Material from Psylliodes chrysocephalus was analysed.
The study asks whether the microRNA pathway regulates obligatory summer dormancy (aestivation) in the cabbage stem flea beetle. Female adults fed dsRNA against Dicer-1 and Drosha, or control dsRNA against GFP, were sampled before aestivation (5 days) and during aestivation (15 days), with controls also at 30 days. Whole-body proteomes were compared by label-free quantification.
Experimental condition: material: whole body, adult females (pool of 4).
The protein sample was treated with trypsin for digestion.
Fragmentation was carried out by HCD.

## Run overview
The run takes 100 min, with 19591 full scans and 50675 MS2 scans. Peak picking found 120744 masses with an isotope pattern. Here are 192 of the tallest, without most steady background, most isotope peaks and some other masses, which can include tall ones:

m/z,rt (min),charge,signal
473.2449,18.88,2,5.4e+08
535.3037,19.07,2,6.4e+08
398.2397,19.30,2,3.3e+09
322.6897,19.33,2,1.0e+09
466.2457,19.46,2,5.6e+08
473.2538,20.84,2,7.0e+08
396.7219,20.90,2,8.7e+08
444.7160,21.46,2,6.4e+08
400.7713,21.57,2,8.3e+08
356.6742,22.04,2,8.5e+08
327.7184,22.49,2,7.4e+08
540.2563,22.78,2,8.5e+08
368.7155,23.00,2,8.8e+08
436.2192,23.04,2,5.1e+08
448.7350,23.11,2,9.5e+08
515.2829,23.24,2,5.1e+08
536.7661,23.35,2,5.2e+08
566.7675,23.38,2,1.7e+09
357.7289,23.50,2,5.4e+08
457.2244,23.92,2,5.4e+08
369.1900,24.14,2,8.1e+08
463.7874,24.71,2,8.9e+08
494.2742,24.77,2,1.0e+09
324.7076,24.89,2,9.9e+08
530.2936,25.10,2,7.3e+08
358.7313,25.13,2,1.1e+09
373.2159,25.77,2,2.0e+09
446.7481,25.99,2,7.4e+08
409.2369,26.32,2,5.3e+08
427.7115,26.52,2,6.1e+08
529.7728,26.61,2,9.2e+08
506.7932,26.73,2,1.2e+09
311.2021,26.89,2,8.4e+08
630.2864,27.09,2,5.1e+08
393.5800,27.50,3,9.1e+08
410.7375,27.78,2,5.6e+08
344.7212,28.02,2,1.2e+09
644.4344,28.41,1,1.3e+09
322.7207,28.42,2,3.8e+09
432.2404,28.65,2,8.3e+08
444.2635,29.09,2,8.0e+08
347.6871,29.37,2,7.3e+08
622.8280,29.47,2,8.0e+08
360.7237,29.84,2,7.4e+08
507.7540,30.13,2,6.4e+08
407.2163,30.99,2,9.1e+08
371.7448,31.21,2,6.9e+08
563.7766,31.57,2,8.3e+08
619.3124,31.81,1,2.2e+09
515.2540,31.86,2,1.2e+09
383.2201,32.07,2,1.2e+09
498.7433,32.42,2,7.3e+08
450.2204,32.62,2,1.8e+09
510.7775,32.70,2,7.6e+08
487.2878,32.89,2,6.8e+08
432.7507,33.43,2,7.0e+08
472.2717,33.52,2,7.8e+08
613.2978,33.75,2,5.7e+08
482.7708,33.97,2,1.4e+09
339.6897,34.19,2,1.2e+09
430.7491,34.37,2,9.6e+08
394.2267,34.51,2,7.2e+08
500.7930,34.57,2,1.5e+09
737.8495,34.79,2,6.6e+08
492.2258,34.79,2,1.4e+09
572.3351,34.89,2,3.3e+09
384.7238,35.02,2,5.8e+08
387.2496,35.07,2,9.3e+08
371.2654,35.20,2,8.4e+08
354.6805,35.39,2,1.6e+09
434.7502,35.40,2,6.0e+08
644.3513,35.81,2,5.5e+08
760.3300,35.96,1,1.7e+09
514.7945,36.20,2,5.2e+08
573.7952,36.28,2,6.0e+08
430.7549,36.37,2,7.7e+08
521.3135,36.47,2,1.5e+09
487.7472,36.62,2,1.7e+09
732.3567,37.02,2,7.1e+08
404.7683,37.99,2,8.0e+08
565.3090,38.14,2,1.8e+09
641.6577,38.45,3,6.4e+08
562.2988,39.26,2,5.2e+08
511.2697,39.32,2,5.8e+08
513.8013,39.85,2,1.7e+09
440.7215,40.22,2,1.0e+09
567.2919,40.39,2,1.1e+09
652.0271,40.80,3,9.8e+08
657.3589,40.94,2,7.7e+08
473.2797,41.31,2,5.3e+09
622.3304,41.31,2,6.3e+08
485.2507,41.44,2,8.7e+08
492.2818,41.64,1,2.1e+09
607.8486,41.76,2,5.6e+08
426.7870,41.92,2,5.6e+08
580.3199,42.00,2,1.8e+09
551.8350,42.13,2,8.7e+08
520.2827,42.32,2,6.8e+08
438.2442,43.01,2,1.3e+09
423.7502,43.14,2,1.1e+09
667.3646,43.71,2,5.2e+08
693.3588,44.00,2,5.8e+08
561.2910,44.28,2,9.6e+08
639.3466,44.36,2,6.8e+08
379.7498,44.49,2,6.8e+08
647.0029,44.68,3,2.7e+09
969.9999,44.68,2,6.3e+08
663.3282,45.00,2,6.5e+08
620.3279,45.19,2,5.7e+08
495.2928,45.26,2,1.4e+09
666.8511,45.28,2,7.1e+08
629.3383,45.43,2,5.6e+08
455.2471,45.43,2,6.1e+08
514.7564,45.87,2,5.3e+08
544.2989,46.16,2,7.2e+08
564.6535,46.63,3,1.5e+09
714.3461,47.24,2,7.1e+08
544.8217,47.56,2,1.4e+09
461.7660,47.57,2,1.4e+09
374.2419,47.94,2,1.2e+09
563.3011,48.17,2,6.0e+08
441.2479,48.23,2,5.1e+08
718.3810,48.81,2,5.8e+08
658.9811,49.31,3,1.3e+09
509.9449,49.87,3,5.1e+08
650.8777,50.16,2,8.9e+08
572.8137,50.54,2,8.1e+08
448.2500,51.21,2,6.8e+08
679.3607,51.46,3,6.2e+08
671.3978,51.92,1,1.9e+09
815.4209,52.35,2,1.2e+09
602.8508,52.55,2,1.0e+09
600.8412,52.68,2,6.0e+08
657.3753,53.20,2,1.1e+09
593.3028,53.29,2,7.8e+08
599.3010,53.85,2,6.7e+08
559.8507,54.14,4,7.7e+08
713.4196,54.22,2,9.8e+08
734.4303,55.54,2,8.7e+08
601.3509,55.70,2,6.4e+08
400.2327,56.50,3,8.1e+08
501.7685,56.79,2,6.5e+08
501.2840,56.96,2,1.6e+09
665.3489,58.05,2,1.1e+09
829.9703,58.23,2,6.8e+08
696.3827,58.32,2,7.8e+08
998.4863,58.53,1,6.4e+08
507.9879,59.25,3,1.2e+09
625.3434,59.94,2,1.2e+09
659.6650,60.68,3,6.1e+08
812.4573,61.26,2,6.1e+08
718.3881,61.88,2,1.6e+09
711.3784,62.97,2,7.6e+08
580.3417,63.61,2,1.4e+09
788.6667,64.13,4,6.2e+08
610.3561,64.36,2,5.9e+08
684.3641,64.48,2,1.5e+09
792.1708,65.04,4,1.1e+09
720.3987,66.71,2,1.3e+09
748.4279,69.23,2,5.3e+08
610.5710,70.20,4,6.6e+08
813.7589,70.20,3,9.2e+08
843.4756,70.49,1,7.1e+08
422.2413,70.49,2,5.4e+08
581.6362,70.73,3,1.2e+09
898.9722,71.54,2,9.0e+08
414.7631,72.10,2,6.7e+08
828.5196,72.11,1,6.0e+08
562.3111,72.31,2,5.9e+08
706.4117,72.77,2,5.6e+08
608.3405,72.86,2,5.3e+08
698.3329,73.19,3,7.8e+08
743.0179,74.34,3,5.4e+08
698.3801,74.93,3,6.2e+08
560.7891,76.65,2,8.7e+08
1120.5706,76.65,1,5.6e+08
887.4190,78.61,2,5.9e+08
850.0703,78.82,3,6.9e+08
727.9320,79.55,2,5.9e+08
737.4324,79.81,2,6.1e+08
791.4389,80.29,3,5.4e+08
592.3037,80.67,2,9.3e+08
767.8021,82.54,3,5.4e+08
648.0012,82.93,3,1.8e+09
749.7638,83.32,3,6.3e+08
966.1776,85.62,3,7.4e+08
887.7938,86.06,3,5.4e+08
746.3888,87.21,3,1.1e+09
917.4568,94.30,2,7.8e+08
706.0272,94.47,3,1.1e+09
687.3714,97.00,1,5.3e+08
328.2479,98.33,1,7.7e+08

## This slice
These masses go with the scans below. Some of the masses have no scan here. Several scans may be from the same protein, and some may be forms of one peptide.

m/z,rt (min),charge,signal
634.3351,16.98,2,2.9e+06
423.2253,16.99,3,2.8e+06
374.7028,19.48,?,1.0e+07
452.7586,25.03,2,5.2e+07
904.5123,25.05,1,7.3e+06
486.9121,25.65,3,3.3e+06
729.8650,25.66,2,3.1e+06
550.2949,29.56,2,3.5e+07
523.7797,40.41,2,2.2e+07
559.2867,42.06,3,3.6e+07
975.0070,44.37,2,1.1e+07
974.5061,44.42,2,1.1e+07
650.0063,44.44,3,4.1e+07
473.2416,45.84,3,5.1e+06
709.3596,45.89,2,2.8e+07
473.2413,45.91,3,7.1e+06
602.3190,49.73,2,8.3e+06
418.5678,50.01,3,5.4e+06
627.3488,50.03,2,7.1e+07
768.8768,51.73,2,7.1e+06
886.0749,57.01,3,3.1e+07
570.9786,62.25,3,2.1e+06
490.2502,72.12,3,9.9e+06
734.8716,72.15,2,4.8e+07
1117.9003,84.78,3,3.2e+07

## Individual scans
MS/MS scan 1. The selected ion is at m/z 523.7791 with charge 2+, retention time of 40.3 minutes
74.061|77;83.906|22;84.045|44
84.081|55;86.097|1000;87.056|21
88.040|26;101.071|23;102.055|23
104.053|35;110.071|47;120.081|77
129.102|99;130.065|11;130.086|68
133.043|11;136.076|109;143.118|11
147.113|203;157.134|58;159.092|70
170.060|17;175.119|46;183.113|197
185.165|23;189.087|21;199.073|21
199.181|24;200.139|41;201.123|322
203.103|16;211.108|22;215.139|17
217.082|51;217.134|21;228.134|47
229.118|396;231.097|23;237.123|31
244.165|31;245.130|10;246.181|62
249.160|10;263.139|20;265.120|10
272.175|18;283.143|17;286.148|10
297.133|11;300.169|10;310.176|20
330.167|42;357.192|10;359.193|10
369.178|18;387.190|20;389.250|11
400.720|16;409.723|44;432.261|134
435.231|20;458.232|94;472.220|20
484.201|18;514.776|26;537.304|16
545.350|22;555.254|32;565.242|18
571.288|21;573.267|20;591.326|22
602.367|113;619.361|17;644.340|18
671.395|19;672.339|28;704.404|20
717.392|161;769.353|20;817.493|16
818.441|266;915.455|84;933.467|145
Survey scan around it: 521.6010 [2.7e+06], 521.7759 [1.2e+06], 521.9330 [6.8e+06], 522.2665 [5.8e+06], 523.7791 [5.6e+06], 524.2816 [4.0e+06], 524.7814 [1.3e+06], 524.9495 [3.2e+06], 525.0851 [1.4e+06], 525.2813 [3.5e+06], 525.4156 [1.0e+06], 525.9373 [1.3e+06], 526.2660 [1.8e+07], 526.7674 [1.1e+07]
Fragment annotation:
- y1, 147.11
- y2, 246.18
- y3, 432.26
- y4, 545.35
- y5, 602.37
- y6, 717.39
- y7, 818.44
- y7²⁺, 409.72
- y8, 933.47
- b2, 229.12
- b3, 330.17
- y1-H2O, 129.10
- y1-NH3, 130.09
- y7-H2O²⁺, 400.72
- y8-H2O, 915.46
- y8-H2O²⁺, 458.23
- b2-H2O, 211.11
- b5-H2O, 484.20
- a2, 201.12
- prec-H2O²⁺, 514.78
- int. DT-CO, 189.09
- int. DT-H2O, 199.07
- int. DT, 217.08
- int. IW-CO, 272.18
- int. IW, 300.17
- int. GIW, 357.19
- int. TN(deam)GI, 387.19
- int. N(deam)GIW, 472.22
- immonium T, 74.06
- immonium K-NH3, 84.08
- immonium L/I, 86.10
- immonium D, 88.04
- immonium W, 159.09
Proposed peptide: LDTN(deam)GIWVK, probability 0.99

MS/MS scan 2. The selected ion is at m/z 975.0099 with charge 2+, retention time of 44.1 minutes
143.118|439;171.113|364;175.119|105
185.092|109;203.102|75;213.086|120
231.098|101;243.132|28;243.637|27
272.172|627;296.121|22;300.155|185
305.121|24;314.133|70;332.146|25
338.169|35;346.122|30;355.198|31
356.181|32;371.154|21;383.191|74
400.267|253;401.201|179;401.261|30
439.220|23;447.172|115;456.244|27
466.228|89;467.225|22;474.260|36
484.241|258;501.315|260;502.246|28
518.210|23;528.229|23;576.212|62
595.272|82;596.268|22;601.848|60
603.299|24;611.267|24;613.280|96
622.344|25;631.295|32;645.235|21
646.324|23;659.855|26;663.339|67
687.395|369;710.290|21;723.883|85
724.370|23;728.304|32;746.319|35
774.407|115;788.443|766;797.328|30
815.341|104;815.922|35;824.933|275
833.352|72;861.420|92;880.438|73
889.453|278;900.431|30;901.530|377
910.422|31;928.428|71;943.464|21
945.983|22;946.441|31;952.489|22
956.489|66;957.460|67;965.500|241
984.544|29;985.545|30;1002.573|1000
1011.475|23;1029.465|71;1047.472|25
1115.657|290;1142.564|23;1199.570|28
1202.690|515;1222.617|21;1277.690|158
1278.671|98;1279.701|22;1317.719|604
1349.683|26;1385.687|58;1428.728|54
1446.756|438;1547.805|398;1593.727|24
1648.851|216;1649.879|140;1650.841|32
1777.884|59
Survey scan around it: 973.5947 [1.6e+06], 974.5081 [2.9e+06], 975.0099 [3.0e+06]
Fragment annotation:
- y1, 175.12
- y2, 272.17
- y3, 400.27
- y4, 501.32
- y5, 687.40
- y6, 788.44
- y7, 901.53
- y8, 1002.57
- y9, 1115.66
- y10, 1202.69
- y10²⁺, 601.85
- y11, 1317.72
- y12, 1446.76
- y12²⁺, 723.88
- y13, 1547.81
- y13²⁺, 774.41
- y14, 1648.85
- y14²⁺, 824.93
- y15, 1777.88
- y15²⁺, 889.45
- b2, 171.11
- b3, 300.16
- b4, 401.20
- b5, 502.25
- b6, 631.30
- b7, 746.32
- b8, 833.35
- b9, 946.44
- y8-NH3, 985.55
- y14-H2O²⁺, 815.92
- y15-H2O²⁺, 880.44
- b4-H2O, 383.19
- b5-H2O, 484.24
- b6-H2O, 613.28
- b7-H2O, 728.30
- b8-H2O, 815.34
- b9-H2O, 928.43
- b10-H2O, 1029.47
- b11-H2O, 1142.56
- a2, 143.12
- a5, 474.26
- a6, 603.30
- prec-H2O²⁺, 965.50
- int. TT-H2O, 185.09
- int. TT, 203.10
- int. ET-H2O, 213.09
- int. ET, 231.10
- int. IE, 243.13
- int. ETT-H2O, 314.13
- int. ETT, 332.15
- int. TED, 346.12
- int. TTED, 447.17
Proposed peptide: GIETTEDSITITWTKPR picked at isotope +1, probability 0.99

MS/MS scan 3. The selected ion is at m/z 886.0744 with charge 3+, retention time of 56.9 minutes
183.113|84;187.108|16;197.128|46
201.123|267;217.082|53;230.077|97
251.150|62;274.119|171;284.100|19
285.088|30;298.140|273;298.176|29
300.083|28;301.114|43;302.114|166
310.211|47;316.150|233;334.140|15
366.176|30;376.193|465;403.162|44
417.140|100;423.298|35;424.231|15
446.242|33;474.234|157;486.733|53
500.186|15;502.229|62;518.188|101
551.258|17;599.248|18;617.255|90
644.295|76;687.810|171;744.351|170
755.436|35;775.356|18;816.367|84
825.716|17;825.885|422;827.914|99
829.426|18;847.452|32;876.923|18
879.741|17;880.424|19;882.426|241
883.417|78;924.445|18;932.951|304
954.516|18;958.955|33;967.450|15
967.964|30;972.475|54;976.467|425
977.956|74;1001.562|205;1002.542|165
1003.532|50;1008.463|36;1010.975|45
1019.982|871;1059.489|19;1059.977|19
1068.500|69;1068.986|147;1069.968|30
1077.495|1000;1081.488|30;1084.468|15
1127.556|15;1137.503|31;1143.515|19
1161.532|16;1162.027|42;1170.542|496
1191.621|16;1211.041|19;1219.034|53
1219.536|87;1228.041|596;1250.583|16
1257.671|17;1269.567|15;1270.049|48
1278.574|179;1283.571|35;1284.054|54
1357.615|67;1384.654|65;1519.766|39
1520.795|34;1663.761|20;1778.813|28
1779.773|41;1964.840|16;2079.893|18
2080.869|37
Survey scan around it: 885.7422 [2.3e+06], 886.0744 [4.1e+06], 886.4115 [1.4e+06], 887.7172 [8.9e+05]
Fragment annotation:
- y4, 376.19
- y9²⁺, 486.73
- y10²⁺, 551.26
- y11²⁺, 644.30
- y12²⁺, 687.81
- y13²⁺, 744.35
- y14²⁺, 825.89
- y15²⁺, 882.43
- y16²⁺, 932.95
- y17²⁺, 976.47
- y18²⁺, 1019.98
- y19²⁺, 1077.50
- y20²⁺, 1170.54
- y21²⁺, 1228.04
- y22²⁺, 1278.57
- b2, 201.12
- b3, 316.15
- b4, 502.23
- b5, 617.26
- y10-NH3, 1084.47
- y11-H2O, 1269.57
- y16-NH3²⁺, 924.45
- y18-H2O²⁺, 1010.98
- y19-H2O²⁺, 1068.50
- y19-NH3²⁺, 1068.99
- y20-H2O²⁺, 1161.53
- y20-NH3²⁺, 1162.03
- y21-H2O²⁺, 1219.03
- y21-NH3²⁺, 1219.54
- y22-NH3²⁺, 1270.05
- b2-H2O, 183.11
- b3-H2O, 298.14
- b5-H2O, 599.25
- a4, 474.23
- prec-H2O³⁺, 879.74
- int. TD, 217.08
- int. ND, 230.08
- int. SW, 274.12
- int. DW, 302.11
- int. TDW, 403.16
- int. DWD, 417.14
- int. TDWD, 518.19
Proposed peptide: VTDWDSSTIYLSWERPNNDGGSR picked at isotope +1, probability 0.99

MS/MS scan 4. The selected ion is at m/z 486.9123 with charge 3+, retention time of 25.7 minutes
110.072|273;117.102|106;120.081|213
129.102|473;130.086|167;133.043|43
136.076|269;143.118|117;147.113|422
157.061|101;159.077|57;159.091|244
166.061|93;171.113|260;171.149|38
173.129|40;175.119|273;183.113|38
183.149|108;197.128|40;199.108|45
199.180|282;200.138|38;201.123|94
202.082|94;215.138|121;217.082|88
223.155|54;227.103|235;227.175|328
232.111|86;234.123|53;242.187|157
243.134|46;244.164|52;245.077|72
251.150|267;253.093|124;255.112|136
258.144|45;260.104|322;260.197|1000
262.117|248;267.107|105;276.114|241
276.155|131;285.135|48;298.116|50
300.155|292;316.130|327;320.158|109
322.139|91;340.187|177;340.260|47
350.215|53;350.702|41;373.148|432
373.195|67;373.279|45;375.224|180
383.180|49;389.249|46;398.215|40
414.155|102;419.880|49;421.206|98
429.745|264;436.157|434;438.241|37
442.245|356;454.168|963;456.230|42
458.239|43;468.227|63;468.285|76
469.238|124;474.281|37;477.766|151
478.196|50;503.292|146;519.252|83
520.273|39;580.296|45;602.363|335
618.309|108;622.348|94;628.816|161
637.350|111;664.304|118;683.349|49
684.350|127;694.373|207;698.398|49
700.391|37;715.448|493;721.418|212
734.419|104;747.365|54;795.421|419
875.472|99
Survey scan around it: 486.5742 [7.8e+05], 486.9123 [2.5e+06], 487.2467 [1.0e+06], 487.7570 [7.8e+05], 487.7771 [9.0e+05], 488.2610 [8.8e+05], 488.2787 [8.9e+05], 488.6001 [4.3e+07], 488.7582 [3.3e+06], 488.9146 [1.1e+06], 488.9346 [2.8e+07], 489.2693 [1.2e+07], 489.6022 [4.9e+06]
Fragment annotation:
- y1, 147.11
- y2, 276.16
- y3, 375.22
- y5, 637.35
- y6, 694.37
- y7, 795.42
- y7²⁺, 398.22
- b2, 253.09
- b5, 454.17
- b6²⁺, 276.11
- b7, 664.30
- b8²⁺, 383.18
- y1-H2O, 129.10
- y1-NH3, 130.09
- y2-H2O, 258.14
- b5-H2O, 436.16
- b6-H2O²⁺, 267.11
- int. GGS, 202.08
- int. GYV, 320.16
- int. TGY, 322.14
- int. TGYV, 421.21
- immonium H, 110.07
- immonium Y, 136.08
Proposed peptide: HDGGSPITGYVVEK, probability 0.99

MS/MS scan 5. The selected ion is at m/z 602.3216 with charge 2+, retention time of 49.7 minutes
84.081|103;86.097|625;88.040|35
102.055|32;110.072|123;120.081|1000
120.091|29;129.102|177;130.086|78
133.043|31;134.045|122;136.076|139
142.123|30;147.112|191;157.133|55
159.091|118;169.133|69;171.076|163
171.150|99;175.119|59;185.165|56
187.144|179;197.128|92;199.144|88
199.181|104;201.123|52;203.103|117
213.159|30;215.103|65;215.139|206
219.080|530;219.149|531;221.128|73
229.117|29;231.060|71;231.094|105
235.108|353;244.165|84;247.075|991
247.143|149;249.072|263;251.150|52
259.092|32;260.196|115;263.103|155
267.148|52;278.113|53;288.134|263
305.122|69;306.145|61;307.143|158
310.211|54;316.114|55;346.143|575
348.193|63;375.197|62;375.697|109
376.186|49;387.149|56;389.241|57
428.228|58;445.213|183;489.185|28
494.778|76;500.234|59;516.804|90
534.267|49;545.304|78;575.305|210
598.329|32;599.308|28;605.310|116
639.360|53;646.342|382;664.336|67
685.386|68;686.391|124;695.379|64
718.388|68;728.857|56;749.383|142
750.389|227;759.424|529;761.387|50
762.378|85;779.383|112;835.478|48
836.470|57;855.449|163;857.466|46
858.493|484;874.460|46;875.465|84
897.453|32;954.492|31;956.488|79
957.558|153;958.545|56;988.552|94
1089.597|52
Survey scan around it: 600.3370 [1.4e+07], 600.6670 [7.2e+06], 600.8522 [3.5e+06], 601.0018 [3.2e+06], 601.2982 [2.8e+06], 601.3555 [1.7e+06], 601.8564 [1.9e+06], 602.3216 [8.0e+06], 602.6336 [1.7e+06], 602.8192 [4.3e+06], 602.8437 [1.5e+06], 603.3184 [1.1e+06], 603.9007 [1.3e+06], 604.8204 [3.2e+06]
Fragment annotation:
- y1, 147.11
- y2, 260.20
- y3, 389.24
- y5, 575.31
- y6, 646.34
- y7, 759.42
- y8, 858.49
- y9, 957.56
- b2, 247.08
- b3, 346.14
- b4, 445.21
- y1-H2O, 129.10
- y1-NH3, 130.09
- a1, 88.04
- a2, 219.08
- int. GEE, 316.11
- int. AGEE, 387.15
- immonium K-NH3, 84.08
- immonium L/I, 86.10
- immonium E, 102.06
Proposed peptide: DMVVIAGEELK, probability 0.90

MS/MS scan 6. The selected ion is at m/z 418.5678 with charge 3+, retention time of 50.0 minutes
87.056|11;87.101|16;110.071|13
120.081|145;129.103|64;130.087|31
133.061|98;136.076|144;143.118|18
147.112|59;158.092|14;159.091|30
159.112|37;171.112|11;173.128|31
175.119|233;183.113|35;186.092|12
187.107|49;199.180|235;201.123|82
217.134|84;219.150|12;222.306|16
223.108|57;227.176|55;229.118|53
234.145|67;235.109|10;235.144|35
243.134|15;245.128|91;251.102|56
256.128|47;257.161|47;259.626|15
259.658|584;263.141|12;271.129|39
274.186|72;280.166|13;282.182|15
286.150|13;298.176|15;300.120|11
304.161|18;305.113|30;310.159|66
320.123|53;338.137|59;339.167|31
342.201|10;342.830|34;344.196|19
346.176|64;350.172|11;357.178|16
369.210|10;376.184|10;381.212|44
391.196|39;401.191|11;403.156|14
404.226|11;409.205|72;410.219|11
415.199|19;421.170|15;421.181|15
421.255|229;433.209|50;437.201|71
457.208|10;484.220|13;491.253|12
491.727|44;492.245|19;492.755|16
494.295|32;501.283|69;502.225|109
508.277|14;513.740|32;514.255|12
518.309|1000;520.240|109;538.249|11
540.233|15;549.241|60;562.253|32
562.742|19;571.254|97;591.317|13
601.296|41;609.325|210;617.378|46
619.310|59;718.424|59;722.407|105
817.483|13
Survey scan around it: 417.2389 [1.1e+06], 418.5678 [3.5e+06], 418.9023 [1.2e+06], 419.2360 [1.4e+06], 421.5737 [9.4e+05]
Fragment annotation:
- y1, 175.12
- y2, 274.19
- y3, 421.26
- y4, 518.31
- y4²⁺, 259.66
- y5, 617.38
- y6, 718.42
- b2, 187.11
- b4, 437.20
- y1-NH3, 158.09
- y2-NH3, 257.16
- y3-NH3, 404.23
- y4-NH3, 501.28
- b3-H2O, 256.13
- b6-H2O, 619.31
- a2, 159.11
- a4, 409.21
- int. VT-CO, 173.13
- int. VT-H2O, 183.11
- int. VT, 201.12
- int. PF-CO, 217.13
- int. SY-CO, 223.11
- int. YV-CO, 235.14
- int. PF, 245.13
- int. SY, 251.10
- int. YV, 263.14
- int. TVP-H2O, 280.17
- int. TVP, 298.18
- int. SSY-H2O, 320.12
- int. SSY, 338.14
- int. VPF, 344.20
- int. SYV, 350.17
- immonium F, 120.08
- immonium Y, 136.08
Proposed peptide: VSSYVTVPFVR, probability 0.99

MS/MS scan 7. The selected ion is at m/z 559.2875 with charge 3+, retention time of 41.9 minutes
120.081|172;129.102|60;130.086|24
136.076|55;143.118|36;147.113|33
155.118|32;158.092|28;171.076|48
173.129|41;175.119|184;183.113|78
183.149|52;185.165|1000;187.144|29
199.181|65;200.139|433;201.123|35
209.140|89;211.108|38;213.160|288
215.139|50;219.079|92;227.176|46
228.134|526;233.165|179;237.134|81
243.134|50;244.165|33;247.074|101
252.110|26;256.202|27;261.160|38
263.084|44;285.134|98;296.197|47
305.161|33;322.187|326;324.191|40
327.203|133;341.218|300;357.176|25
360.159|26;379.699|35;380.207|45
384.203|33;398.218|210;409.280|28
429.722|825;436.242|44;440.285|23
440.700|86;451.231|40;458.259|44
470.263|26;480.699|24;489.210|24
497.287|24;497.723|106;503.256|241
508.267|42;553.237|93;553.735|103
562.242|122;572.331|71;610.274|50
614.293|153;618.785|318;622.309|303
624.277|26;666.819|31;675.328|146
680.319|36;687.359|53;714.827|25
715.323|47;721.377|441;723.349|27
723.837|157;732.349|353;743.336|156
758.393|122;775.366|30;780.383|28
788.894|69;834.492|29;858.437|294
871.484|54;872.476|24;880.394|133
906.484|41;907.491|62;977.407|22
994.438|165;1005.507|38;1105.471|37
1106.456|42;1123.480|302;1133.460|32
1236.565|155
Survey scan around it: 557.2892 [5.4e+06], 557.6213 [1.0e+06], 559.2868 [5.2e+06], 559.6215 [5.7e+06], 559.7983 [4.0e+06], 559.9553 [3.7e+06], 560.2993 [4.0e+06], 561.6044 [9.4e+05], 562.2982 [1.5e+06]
Fragment annotation:
- y1, 175.12
- y2, 322.19
- y3, 451.23
- y4, 614.29
- y5, 743.34
- y6, 880.39
- y6²⁺, 440.70
- y7, 994.44
- y7²⁺, 497.72
- y8, 1123.48
- y8²⁺, 562.24
- y9, 1236.57
- y9²⁺, 618.79
- y10²⁺, 675.33
- y11²⁺, 732.35
- y12²⁺, 788.89
- b2, 213.16
- b3, 327.20
- b4, 440.29
- y1-NH3, 158.09
- y2-NH3, 305.16
- y7-NH3, 977.41
- y7-NH3²⁺, 489.21
- y8-H2O, 1105.47
- y8-NH3, 1106.46
- y8-H2O²⁺, 553.24
- y8-NH3²⁺, 553.74
- y9-NH3²⁺, 610.27
- y10-NH3²⁺, 666.82
- y11-H2O²⁺, 723.35
- y11-NH3²⁺, 723.84
- y12-NH3²⁺, 780.38
- b8-H2O²⁺, 458.26
- a2, 185.17
- int. LI-CO, 199.18
- int. IN-CO, 200.14
- int. IE-CO, 215.14
- int. LI, 227.18
- int. IN, 228.13
- int. IE, 243.13
- int. NH, 252.11
- int. INL, 341.22
- int. IEN, 357.18
- int. NLIE, 470.26
- immonium F, 120.08
- immonium Y, 136.08
Proposed peptide: VINLIENHEYEFR, probability 0.99
Probable co-eluting peptide: IFHVNWFR (2+, m/z 559.80): b2 261.16, b3 398.22, b4 497.29, y3 508.27, y4 622.31, y5 721.38, y6 858.44, y7 1005.51

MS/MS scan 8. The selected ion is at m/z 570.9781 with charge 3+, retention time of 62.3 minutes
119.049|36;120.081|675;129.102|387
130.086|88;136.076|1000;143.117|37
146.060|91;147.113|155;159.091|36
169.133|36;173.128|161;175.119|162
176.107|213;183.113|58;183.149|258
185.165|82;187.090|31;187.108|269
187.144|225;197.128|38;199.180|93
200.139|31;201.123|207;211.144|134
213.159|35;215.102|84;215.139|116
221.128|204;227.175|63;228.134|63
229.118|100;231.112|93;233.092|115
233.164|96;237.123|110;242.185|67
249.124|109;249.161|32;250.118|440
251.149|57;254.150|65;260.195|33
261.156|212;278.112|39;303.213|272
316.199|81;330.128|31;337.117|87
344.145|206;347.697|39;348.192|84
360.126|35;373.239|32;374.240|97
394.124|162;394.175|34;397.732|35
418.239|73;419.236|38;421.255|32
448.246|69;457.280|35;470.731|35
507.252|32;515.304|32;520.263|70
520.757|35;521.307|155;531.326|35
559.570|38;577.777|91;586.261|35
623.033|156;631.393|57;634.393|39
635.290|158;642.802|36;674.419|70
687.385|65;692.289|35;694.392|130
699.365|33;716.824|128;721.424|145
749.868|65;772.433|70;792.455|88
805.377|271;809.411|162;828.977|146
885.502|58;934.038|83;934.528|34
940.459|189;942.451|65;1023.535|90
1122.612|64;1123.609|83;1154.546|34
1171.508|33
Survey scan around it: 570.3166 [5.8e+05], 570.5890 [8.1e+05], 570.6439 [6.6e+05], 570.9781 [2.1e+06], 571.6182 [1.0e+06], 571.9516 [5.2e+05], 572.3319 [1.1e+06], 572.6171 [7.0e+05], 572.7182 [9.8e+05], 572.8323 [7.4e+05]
Fragment annotation:
- y1, 147.11
- y2, 261.16
- y3, 374.24
- y4, 521.31
- y5, 634.39
- y6, 721.42
- y7, 792.46
- b2, 242.19
- b7, 805.38
- y1-H2O, 129.10
- y1-NH3, 130.09
- immonium F, 120.08
Proposed peptide: IKMDTTDIASIFINK picked at isotope +1, probability 0.99

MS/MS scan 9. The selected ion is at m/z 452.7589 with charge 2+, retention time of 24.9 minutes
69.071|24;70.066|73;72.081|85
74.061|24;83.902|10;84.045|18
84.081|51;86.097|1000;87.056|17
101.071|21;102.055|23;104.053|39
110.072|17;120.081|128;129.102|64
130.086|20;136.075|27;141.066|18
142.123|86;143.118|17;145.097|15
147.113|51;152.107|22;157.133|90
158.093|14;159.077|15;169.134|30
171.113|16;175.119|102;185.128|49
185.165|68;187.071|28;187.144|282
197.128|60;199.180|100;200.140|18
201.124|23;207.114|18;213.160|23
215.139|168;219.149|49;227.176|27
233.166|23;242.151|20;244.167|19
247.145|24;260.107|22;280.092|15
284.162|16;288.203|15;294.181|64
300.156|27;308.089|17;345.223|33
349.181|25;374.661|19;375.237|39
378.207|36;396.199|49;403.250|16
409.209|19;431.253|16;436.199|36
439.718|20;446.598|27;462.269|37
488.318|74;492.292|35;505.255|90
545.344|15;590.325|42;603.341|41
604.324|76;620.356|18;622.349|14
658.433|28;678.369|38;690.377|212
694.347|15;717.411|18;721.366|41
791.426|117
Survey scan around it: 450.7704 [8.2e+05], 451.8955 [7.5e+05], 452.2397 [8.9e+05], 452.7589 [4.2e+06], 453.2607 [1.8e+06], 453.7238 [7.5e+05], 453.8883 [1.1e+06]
Fragment annotation:
- y1, 175.12
- y2, 288.20
- y3, 375.24
- y4, 488.32
- y5, 603.34
- y6, 690.38
- y7, 791.43
- b2, 215.14
- y1-NH3, 158.09
- b2-H2O, 197.13
- b3-H2O, 284.16
- a2, 187.14
- int. LS, 201.12
- immonium T, 74.06
- immonium L/I, 86.10
Proposed peptide: ITSDLSIR, probability 0.99

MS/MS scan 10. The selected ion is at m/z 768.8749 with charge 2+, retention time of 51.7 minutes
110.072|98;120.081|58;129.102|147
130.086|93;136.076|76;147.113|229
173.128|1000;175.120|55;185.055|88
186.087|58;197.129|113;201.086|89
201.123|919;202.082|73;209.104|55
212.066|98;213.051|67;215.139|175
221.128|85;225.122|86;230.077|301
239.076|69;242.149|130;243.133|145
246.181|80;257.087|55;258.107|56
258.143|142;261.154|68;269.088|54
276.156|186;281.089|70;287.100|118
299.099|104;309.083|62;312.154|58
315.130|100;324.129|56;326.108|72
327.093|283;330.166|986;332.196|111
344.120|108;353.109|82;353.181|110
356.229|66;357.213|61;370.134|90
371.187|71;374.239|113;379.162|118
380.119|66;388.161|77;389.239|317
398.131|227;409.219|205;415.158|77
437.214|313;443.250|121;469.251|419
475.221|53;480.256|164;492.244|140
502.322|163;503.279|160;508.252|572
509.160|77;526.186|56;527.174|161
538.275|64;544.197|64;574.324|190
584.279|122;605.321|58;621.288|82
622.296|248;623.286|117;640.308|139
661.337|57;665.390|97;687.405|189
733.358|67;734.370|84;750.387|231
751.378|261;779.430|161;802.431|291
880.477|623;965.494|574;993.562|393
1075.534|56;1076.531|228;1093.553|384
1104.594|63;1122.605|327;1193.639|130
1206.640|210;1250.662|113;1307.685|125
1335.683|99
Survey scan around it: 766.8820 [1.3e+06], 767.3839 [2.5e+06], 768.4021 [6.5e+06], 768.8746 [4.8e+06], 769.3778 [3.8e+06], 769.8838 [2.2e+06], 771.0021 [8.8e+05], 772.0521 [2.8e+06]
Fragment annotation:
- y1, 147.11
- y2, 276.16
- y3, 389.24
- y4, 502.32
- y5, 665.39
- y6, 779.43
- y7, 880.48
- y8, 993.56
- y9, 1122.61
- y10, 1193.64
- y11, 1250.66
- y12, 1307.69
- b2, 230.08
- b3, 287.10
- b4, 344.12
- b5, 415.16
- b6, 544.20
- y1-H2O, 129.10
- y1-NH3, 130.09
- y2-H2O, 258.14
- y9-H2O, 1104.59
- b2-H2O, 212.07
- b2-NH3, 213.05
- b3-H2O, 269.09
- b4-H2O, 326.11
- b4-NH3, 327.09
- b5-NH3, 398.13
- b6-H2O, 526.19
- b6-NH3, 527.17
- a2, 202.08
- int. GGA, 186.09
- int. GAE, 258.11
- int. GGAE, 315.13
- int. TNY, 379.16
- int. ITNY, 492.24
- immonium Y, 136.08
Proposed peptide: DNGGAEITNYIIEK, probability 0.90

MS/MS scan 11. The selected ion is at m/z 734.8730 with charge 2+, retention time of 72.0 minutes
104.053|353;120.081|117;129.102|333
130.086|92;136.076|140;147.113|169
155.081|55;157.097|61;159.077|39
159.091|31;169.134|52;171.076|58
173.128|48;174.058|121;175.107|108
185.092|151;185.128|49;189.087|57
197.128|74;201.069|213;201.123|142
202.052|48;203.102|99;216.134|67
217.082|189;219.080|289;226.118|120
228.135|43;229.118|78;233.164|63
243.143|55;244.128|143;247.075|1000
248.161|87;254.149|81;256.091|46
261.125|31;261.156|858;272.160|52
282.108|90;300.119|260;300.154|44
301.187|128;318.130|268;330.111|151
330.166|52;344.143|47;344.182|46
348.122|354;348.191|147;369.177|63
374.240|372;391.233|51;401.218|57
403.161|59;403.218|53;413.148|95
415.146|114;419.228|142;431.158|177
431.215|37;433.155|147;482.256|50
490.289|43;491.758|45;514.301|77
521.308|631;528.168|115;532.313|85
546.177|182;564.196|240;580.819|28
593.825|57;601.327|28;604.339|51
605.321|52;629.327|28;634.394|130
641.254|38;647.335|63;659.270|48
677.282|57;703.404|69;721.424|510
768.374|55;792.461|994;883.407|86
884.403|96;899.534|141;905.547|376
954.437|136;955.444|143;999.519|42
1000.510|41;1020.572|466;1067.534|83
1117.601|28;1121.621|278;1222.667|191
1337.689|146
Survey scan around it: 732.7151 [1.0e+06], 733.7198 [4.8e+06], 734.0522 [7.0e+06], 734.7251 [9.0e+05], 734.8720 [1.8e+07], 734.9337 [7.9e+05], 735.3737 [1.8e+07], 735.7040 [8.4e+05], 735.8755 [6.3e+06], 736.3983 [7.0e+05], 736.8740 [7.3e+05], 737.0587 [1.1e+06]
Fragment annotation:
- y1, 147.11
- y2, 261.16
- y3, 374.24
- y4, 521.31
- y5, 634.39
- y6, 721.42
- y7, 792.46
- y8, 905.55
- y9, 1020.57
- y10, 1121.62
- y11, 1222.67
- y12, 1337.69
- b2, 247.08
- b3, 348.12
- b5, 564.20
- b6, 677.28
- y1-H2O, 129.10
- y1-NH3, 130.09
- y2-H2O, 243.14
- y2-NH3, 244.13
- b3-H2O, 330.11
- b4-H2O, 431.16
- b6-H2O, 659.27
- a2, 219.08
- int. AS, 159.08
- int. SI-CO, 173.13
- int. TT-CO, 175.11
- int. TT-H2O, 185.09
- int. IA, 185.13
- int. DT-CO, 189.09
- int. SI, 201.12
- int. TT, 203.10
- int. DT, 217.08
- int. IN, 228.14
- int. DI, 229.12
- int. IAS-H2O, 254.15
- int. IAS, 272.16
- int. DTT-H2O, 300.12
- int. DIA, 300.15
- int. DTT, 318.13
- int. TDI, 330.17
- int. SIF, 348.19
- int. ASIF, 419.23
- int. TTDI, 431.22
- int. DTTD, 433.16
- immonium M, 104.05
- immonium F, 120.08
Proposed peptide: MDTTDIASIFINK, probability 0.99

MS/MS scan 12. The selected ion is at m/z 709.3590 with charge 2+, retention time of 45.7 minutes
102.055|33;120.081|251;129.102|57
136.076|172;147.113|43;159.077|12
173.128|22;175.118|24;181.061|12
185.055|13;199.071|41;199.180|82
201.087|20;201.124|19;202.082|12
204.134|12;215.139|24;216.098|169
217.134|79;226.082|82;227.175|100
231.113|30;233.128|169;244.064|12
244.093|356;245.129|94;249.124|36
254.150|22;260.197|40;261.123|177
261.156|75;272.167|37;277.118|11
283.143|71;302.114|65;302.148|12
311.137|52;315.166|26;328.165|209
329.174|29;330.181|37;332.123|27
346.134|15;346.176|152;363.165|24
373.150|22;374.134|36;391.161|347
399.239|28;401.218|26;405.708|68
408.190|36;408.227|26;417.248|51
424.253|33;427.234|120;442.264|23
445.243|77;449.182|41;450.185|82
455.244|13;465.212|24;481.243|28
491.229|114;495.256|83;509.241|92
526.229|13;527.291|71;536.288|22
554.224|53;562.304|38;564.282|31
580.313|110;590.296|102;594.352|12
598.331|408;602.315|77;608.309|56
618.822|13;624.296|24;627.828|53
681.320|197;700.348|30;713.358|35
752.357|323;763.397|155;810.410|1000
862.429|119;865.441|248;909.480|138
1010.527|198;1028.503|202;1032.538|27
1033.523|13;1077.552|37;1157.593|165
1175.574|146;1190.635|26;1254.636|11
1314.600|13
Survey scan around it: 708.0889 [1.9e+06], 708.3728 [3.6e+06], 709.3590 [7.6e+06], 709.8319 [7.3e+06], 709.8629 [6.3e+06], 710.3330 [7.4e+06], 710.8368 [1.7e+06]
Fragment annotation:
- y1, 175.12
- y5, 527.29
- y6, 598.33
- y7, 713.36
- y8, 810.41
- y8²⁺, 405.71
- y9, 909.48
- y9²⁺, 455.24
- y10, 1010.53
- y11, 1157.59
- y12, 1254.64
- y12²⁺, 627.83
- b2, 261.12
- b3, 408.19
- b4, 509.24
- b5, 608.31
- y6-H2O, 580.31
- y12-H2O²⁺, 618.82
- b4-H2O, 491.23
- b5-H2O, 590.30
- a2, 233.13
- a4, 481.24
- prec-H2O²⁺, 700.35
- int. SA, 159.08
- int. TV-CO, 173.13
- int. TV, 201.12
- int. PF-CO, 217.13
- int. FT-H2O, 231.11
- int. PF, 245.13
- int. FT, 249.12
- int. PFT-H2O, 328.17
- int. PFT, 346.18
- int. PFTV, 445.24
- immonium F, 120.08
- immonium Y, 136.08
Proposed peptide: YPFTVPDAPSAPR, probability 0.99
Probable co-eluting peptide: NEFYIAGESFGGK (2+, m/z 709.83): y1 147.11, y2 204.13, b2 244.09, y3 261.16, b3 391.16, y4 408.23, y5 495.26, b4 554.22, y6 624.30, y7 681.32, y8 752.36, y9 865.44, y10 1028.50, y11 1175.57

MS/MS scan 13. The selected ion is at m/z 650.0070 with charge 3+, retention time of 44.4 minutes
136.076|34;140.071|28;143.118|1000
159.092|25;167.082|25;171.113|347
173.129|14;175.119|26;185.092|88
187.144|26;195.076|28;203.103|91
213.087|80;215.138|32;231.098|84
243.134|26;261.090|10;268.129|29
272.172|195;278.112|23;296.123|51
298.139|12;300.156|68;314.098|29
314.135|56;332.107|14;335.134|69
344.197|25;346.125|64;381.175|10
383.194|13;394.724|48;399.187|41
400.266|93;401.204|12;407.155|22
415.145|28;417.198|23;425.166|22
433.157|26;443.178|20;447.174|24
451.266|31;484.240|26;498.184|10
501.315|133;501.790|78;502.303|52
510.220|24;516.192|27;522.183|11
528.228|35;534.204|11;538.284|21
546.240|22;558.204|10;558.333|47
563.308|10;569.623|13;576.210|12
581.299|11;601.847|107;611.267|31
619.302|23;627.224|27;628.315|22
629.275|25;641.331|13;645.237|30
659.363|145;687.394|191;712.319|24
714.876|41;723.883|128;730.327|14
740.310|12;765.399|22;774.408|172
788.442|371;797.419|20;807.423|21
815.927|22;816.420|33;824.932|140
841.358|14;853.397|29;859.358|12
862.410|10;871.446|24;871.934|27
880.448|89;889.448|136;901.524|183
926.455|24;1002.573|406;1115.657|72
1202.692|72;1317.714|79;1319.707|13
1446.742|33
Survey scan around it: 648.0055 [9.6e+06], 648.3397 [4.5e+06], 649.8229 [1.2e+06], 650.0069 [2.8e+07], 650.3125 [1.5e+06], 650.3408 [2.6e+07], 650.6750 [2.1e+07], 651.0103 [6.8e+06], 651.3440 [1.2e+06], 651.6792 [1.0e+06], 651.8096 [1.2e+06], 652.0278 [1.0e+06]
Fragment annotation:
- y1, 175.12
- y2, 272.17
- y3, 400.27
- y4, 501.32
- y5, 687.39
- y5²⁺, 344.20
- y6, 788.44
- y6²⁺, 394.72
- y7, 901.52
- y7²⁺, 451.27
- y8, 1002.57
- y8²⁺, 501.79
- y9, 1115.66
- y9²⁺, 558.33
- y10, 1202.69
- y10²⁺, 601.85
- y11, 1317.71
- y11²⁺, 659.36
- y12²⁺, 723.88
- y13²⁺, 774.41
- y14²⁺, 824.93
- y15²⁺, 889.45
- b2, 171.11
- b3, 300.16
- b4, 401.20
- y12-H2O²⁺, 714.88
- y13-H2O²⁺, 765.40
- y14-H2O²⁺, 815.93
- y14-NH3²⁺, 816.42
- y15-H2O²⁺, 880.45
- b4-H2O, 383.19
- b5-H2O, 484.24
- a2, 143.12
- int. TT-H2O, 185.09
- int. IT-CO, 187.14
- int. TT, 203.10
- int. ET-H2O, 213.09
- int. IT, 215.14
- int. ET, 231.10
- int. IE, 243.13
- int. EDS-H2O, 314.10
- int. EDS, 332.11
- int. TED, 346.13
- int. DSIT, 417.20
- int. TEDS, 433.16
- int. TTED, 447.17
- immonium W, 159.09
Proposed peptide: GIETTEDSITITWTKPR, probability 0.99

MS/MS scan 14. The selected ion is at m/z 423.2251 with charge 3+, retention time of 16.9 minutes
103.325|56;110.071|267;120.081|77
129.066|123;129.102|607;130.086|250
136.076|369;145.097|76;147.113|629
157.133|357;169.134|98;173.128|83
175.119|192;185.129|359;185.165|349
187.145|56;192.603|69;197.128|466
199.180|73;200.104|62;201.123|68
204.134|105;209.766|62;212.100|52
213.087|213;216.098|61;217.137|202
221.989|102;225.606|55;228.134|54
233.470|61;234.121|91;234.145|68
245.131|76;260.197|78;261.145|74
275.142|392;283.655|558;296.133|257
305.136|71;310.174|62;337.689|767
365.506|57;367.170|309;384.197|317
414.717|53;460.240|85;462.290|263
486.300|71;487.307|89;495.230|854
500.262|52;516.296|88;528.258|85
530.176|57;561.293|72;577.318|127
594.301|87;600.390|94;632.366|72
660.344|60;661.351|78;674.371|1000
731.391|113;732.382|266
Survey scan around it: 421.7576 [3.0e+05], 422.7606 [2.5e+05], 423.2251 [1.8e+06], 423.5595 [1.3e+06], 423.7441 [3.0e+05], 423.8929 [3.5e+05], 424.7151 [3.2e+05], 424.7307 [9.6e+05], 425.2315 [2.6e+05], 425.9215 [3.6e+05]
Fragment annotation:
- y1, 147.11
- y2, 260.20
- y4, 462.29
- y5, 577.32
- y6, 674.37
- y6²⁺, 337.69
- b3, 296.13
- b4, 367.17
- b5, 495.23
- b6, 594.30
- b11²⁺, 561.29
- y1-H2O, 129.10
- y1-NH3, 130.09
- immonium H, 110.07
Proposed peptide: ASHAQVPDTTLK, probability 0.99

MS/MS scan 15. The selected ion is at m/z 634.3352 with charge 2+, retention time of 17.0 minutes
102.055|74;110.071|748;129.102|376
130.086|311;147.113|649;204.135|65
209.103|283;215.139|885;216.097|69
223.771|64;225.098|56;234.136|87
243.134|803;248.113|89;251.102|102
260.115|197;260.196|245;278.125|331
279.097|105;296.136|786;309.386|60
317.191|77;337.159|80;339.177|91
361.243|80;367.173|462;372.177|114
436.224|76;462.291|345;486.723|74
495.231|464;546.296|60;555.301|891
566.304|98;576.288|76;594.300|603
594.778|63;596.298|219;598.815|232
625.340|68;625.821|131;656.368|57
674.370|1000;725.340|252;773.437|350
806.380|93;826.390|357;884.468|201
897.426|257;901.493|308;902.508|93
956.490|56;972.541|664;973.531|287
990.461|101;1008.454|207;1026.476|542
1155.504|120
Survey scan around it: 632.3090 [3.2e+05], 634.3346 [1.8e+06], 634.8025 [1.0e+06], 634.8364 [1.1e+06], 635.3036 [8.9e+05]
Same neutral mass as scan 14, at another charge and at about the same time. The peaks in common include that scan's b3, b4, b5, b6, y1, y2, y4 and y6.
Fragment annotation:
- y1, 147.11
- y2, 260.20
- y3, 361.24
- y4, 462.29
- y6, 674.37
- y7, 773.44
- y8, 901.49
- y9, 972.54
- y10²⁺, 555.30
- y11²⁺, 598.82
- b3, 296.14
- b4, 367.17
- b5, 495.23
- b6, 594.30
- b8, 806.38
- y1-H2O, 129.10
- y1-NH3, 130.09
- y6-H2O, 656.37
- y8-NH3, 884.47
- y10-H2O²⁺, 546.30
- b3-H2O, 278.13
- b6-H2O, 576.29
- b10-H2O, 990.46
- a4, 339.18
- a6, 566.30
- prec-NH3²⁺, 625.82
- int. HA, 209.10
- int. TL, 215.14
- int. SH, 225.10
- int. HAQ, 337.16
- immonium H, 110.07
Proposed peptide: ASHAQVPDTTLK, probability 0.99

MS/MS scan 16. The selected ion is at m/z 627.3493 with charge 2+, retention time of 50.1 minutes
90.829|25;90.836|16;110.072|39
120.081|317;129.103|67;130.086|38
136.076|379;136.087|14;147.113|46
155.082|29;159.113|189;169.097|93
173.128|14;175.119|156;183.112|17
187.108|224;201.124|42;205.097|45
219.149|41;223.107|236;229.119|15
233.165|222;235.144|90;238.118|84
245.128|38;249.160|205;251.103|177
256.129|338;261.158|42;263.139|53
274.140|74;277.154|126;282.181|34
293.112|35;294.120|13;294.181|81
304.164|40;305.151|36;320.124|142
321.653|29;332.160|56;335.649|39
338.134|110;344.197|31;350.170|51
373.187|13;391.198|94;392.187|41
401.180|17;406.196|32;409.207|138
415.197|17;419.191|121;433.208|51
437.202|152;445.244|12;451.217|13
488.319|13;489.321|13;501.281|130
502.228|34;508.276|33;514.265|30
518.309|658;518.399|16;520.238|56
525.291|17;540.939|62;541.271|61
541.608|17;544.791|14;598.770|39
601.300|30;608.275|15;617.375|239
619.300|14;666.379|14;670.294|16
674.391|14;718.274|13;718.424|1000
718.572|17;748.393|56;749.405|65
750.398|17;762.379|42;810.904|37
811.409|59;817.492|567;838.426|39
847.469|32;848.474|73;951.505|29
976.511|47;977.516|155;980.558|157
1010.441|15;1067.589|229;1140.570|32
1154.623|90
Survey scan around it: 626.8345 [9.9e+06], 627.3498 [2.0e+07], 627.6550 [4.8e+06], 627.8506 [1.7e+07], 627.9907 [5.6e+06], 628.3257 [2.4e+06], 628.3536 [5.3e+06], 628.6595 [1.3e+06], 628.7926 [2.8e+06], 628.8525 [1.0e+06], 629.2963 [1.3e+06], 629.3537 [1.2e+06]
Same neutral mass as scan 6, in a different charge state and at about the same time. Recurring here: that scan's b2, b4, y1, y4, y5 and y6.
Fragment annotation:
- y1, 175.12
- y4, 518.31
- y5, 617.38
- y6, 718.42
- y7, 817.49
- y8, 980.56
- y9, 1067.59
- y10, 1154.62
- b2, 187.11
- b3, 274.14
- b4, 437.20
- y4-NH3, 501.28
- y9-H2O²⁺, 525.29
- b2-H2O, 169.10
- b3-H2O, 256.13
- b4-H2O, 419.19
- a2, 159.11
- a4, 409.21
- int. VT-CO, 173.13
- int. VT-H2O, 183.11
- int. VT, 201.12
- int. SY-CO, 223.11
- int. YV-CO, 235.14
- int. PF, 245.13
- int. SY, 251.10
- int. YV, 263.14
- int. SSY-H2O, 320.12
- int. SYV-H2O, 332.16
- int. SSY, 338.13
- int. VPF, 344.20
- int. SYV, 350.17
- int. TVPF, 445.24
- int. SYVT, 451.22
- immonium F, 120.08
- immonium Y, 136.08
Proposed peptide: VSSYVTVPFVR, probability 0.99

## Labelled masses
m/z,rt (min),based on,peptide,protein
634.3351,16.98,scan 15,ASHAQVPDTTLK,non-specific serine/threonine protein kinase (A0A9P0CR31)
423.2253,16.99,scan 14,ASHAQVPDTTLK,non-specific serine/threonine protein kinase (A0A9P0CR31)
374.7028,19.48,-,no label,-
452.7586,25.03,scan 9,ITSDLSIR,non-specific serine/threonine protein kinase (A0A9P0CR31)
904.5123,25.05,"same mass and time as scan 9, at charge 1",ITSDLSIR,non-specific serine/threonine protein kinase (A0A9P0CR31)
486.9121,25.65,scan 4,HDGGSPITGYVVEK,non-specific serine/threonine protein kinase (A0A9P0CR31)
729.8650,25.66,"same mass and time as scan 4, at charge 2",HDGGSPITGYVVEK,non-specific serine/threonine protein kinase (A0A9P0CR31)
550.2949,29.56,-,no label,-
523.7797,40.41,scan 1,LDTN(deam)GIWVK,non-specific serine/threonine protein kinase (A0A9P0CR31)
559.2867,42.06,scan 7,VINLIENHEYEFR,non-specific serine/threonine protein kinase (A0A9P0CR31)
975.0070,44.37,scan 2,GIETTEDSITITWTKPR picked at isotope +1,non-specific serine/threonine protein kinase (A0A9P0CR31)
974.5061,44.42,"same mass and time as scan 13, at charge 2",GIETTEDSITITWTKPR,non-specific serine/threonine protein kinase (A0A9P0CR31)
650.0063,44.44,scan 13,GIETTEDSITITWTKPR,non-specific serine/threonine protein kinase (A0A9P0CR31)
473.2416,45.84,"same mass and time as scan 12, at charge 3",YPFTVPDAPSAPR,non-specific serine/threonine protein kinase (A0A9P0CR31)
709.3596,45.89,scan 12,YPFTVPDAPSAPR,non-specific serine/threonine protein kinase (A0A9P0CR31)
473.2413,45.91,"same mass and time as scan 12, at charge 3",YPFTVPDAPSAPR,non-specific serine/threonine protein kinase (A0A9P0CR31)
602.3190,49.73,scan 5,DMVVIAGEELK,non-specific serine/threonine protein kinase (A0A9P0CR31)
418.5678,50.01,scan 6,VSSYVTVPFVR,non-specific serine/threonine protein kinase (A0A9P0CR31)
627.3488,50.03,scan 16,VSSYVTVPFVR,non-specific serine/threonine protein kinase (A0A9P0CR31)
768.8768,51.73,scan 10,DNGGAEITNYIIEK,non-specific serine/threonine protein kinase (A0A9P0CR31)
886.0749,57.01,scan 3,VTDWDSSTIYLSWERPNNDGGSR picked at isotope +1,non-specific serine/threonine protein kinase (A0A9P0CR31)
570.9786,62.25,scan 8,IKMDTTDIASIFINK picked at isotope +1,non-specific serine/threonine protein kinase (A0A9P0CR31)
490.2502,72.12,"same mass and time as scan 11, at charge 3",MDTTDIASIFINK,non-specific serine/threonine protein kinase (A0A9P0CR31)
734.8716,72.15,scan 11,MDTTDIASIFINK,non-specific serine/threonine protein kinase (A0A9P0CR31)
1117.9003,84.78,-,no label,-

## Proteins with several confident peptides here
- Scans 1, 2, 3, 4, 5, 6, 7, 8, 9, 10, 11, 12, 13, 14, 15 and 16: 13 peptides of non-specific serine/threonine protein kinase (PSYICH_LOCUS4557, A0A9P0CR31). These scans cover residues 6637-6650, 6661-6671, 6720-6750, 6761-6785, 6815-6833, 6861-6875, 6948-6956 and 7003-7038 of its 8904 residues.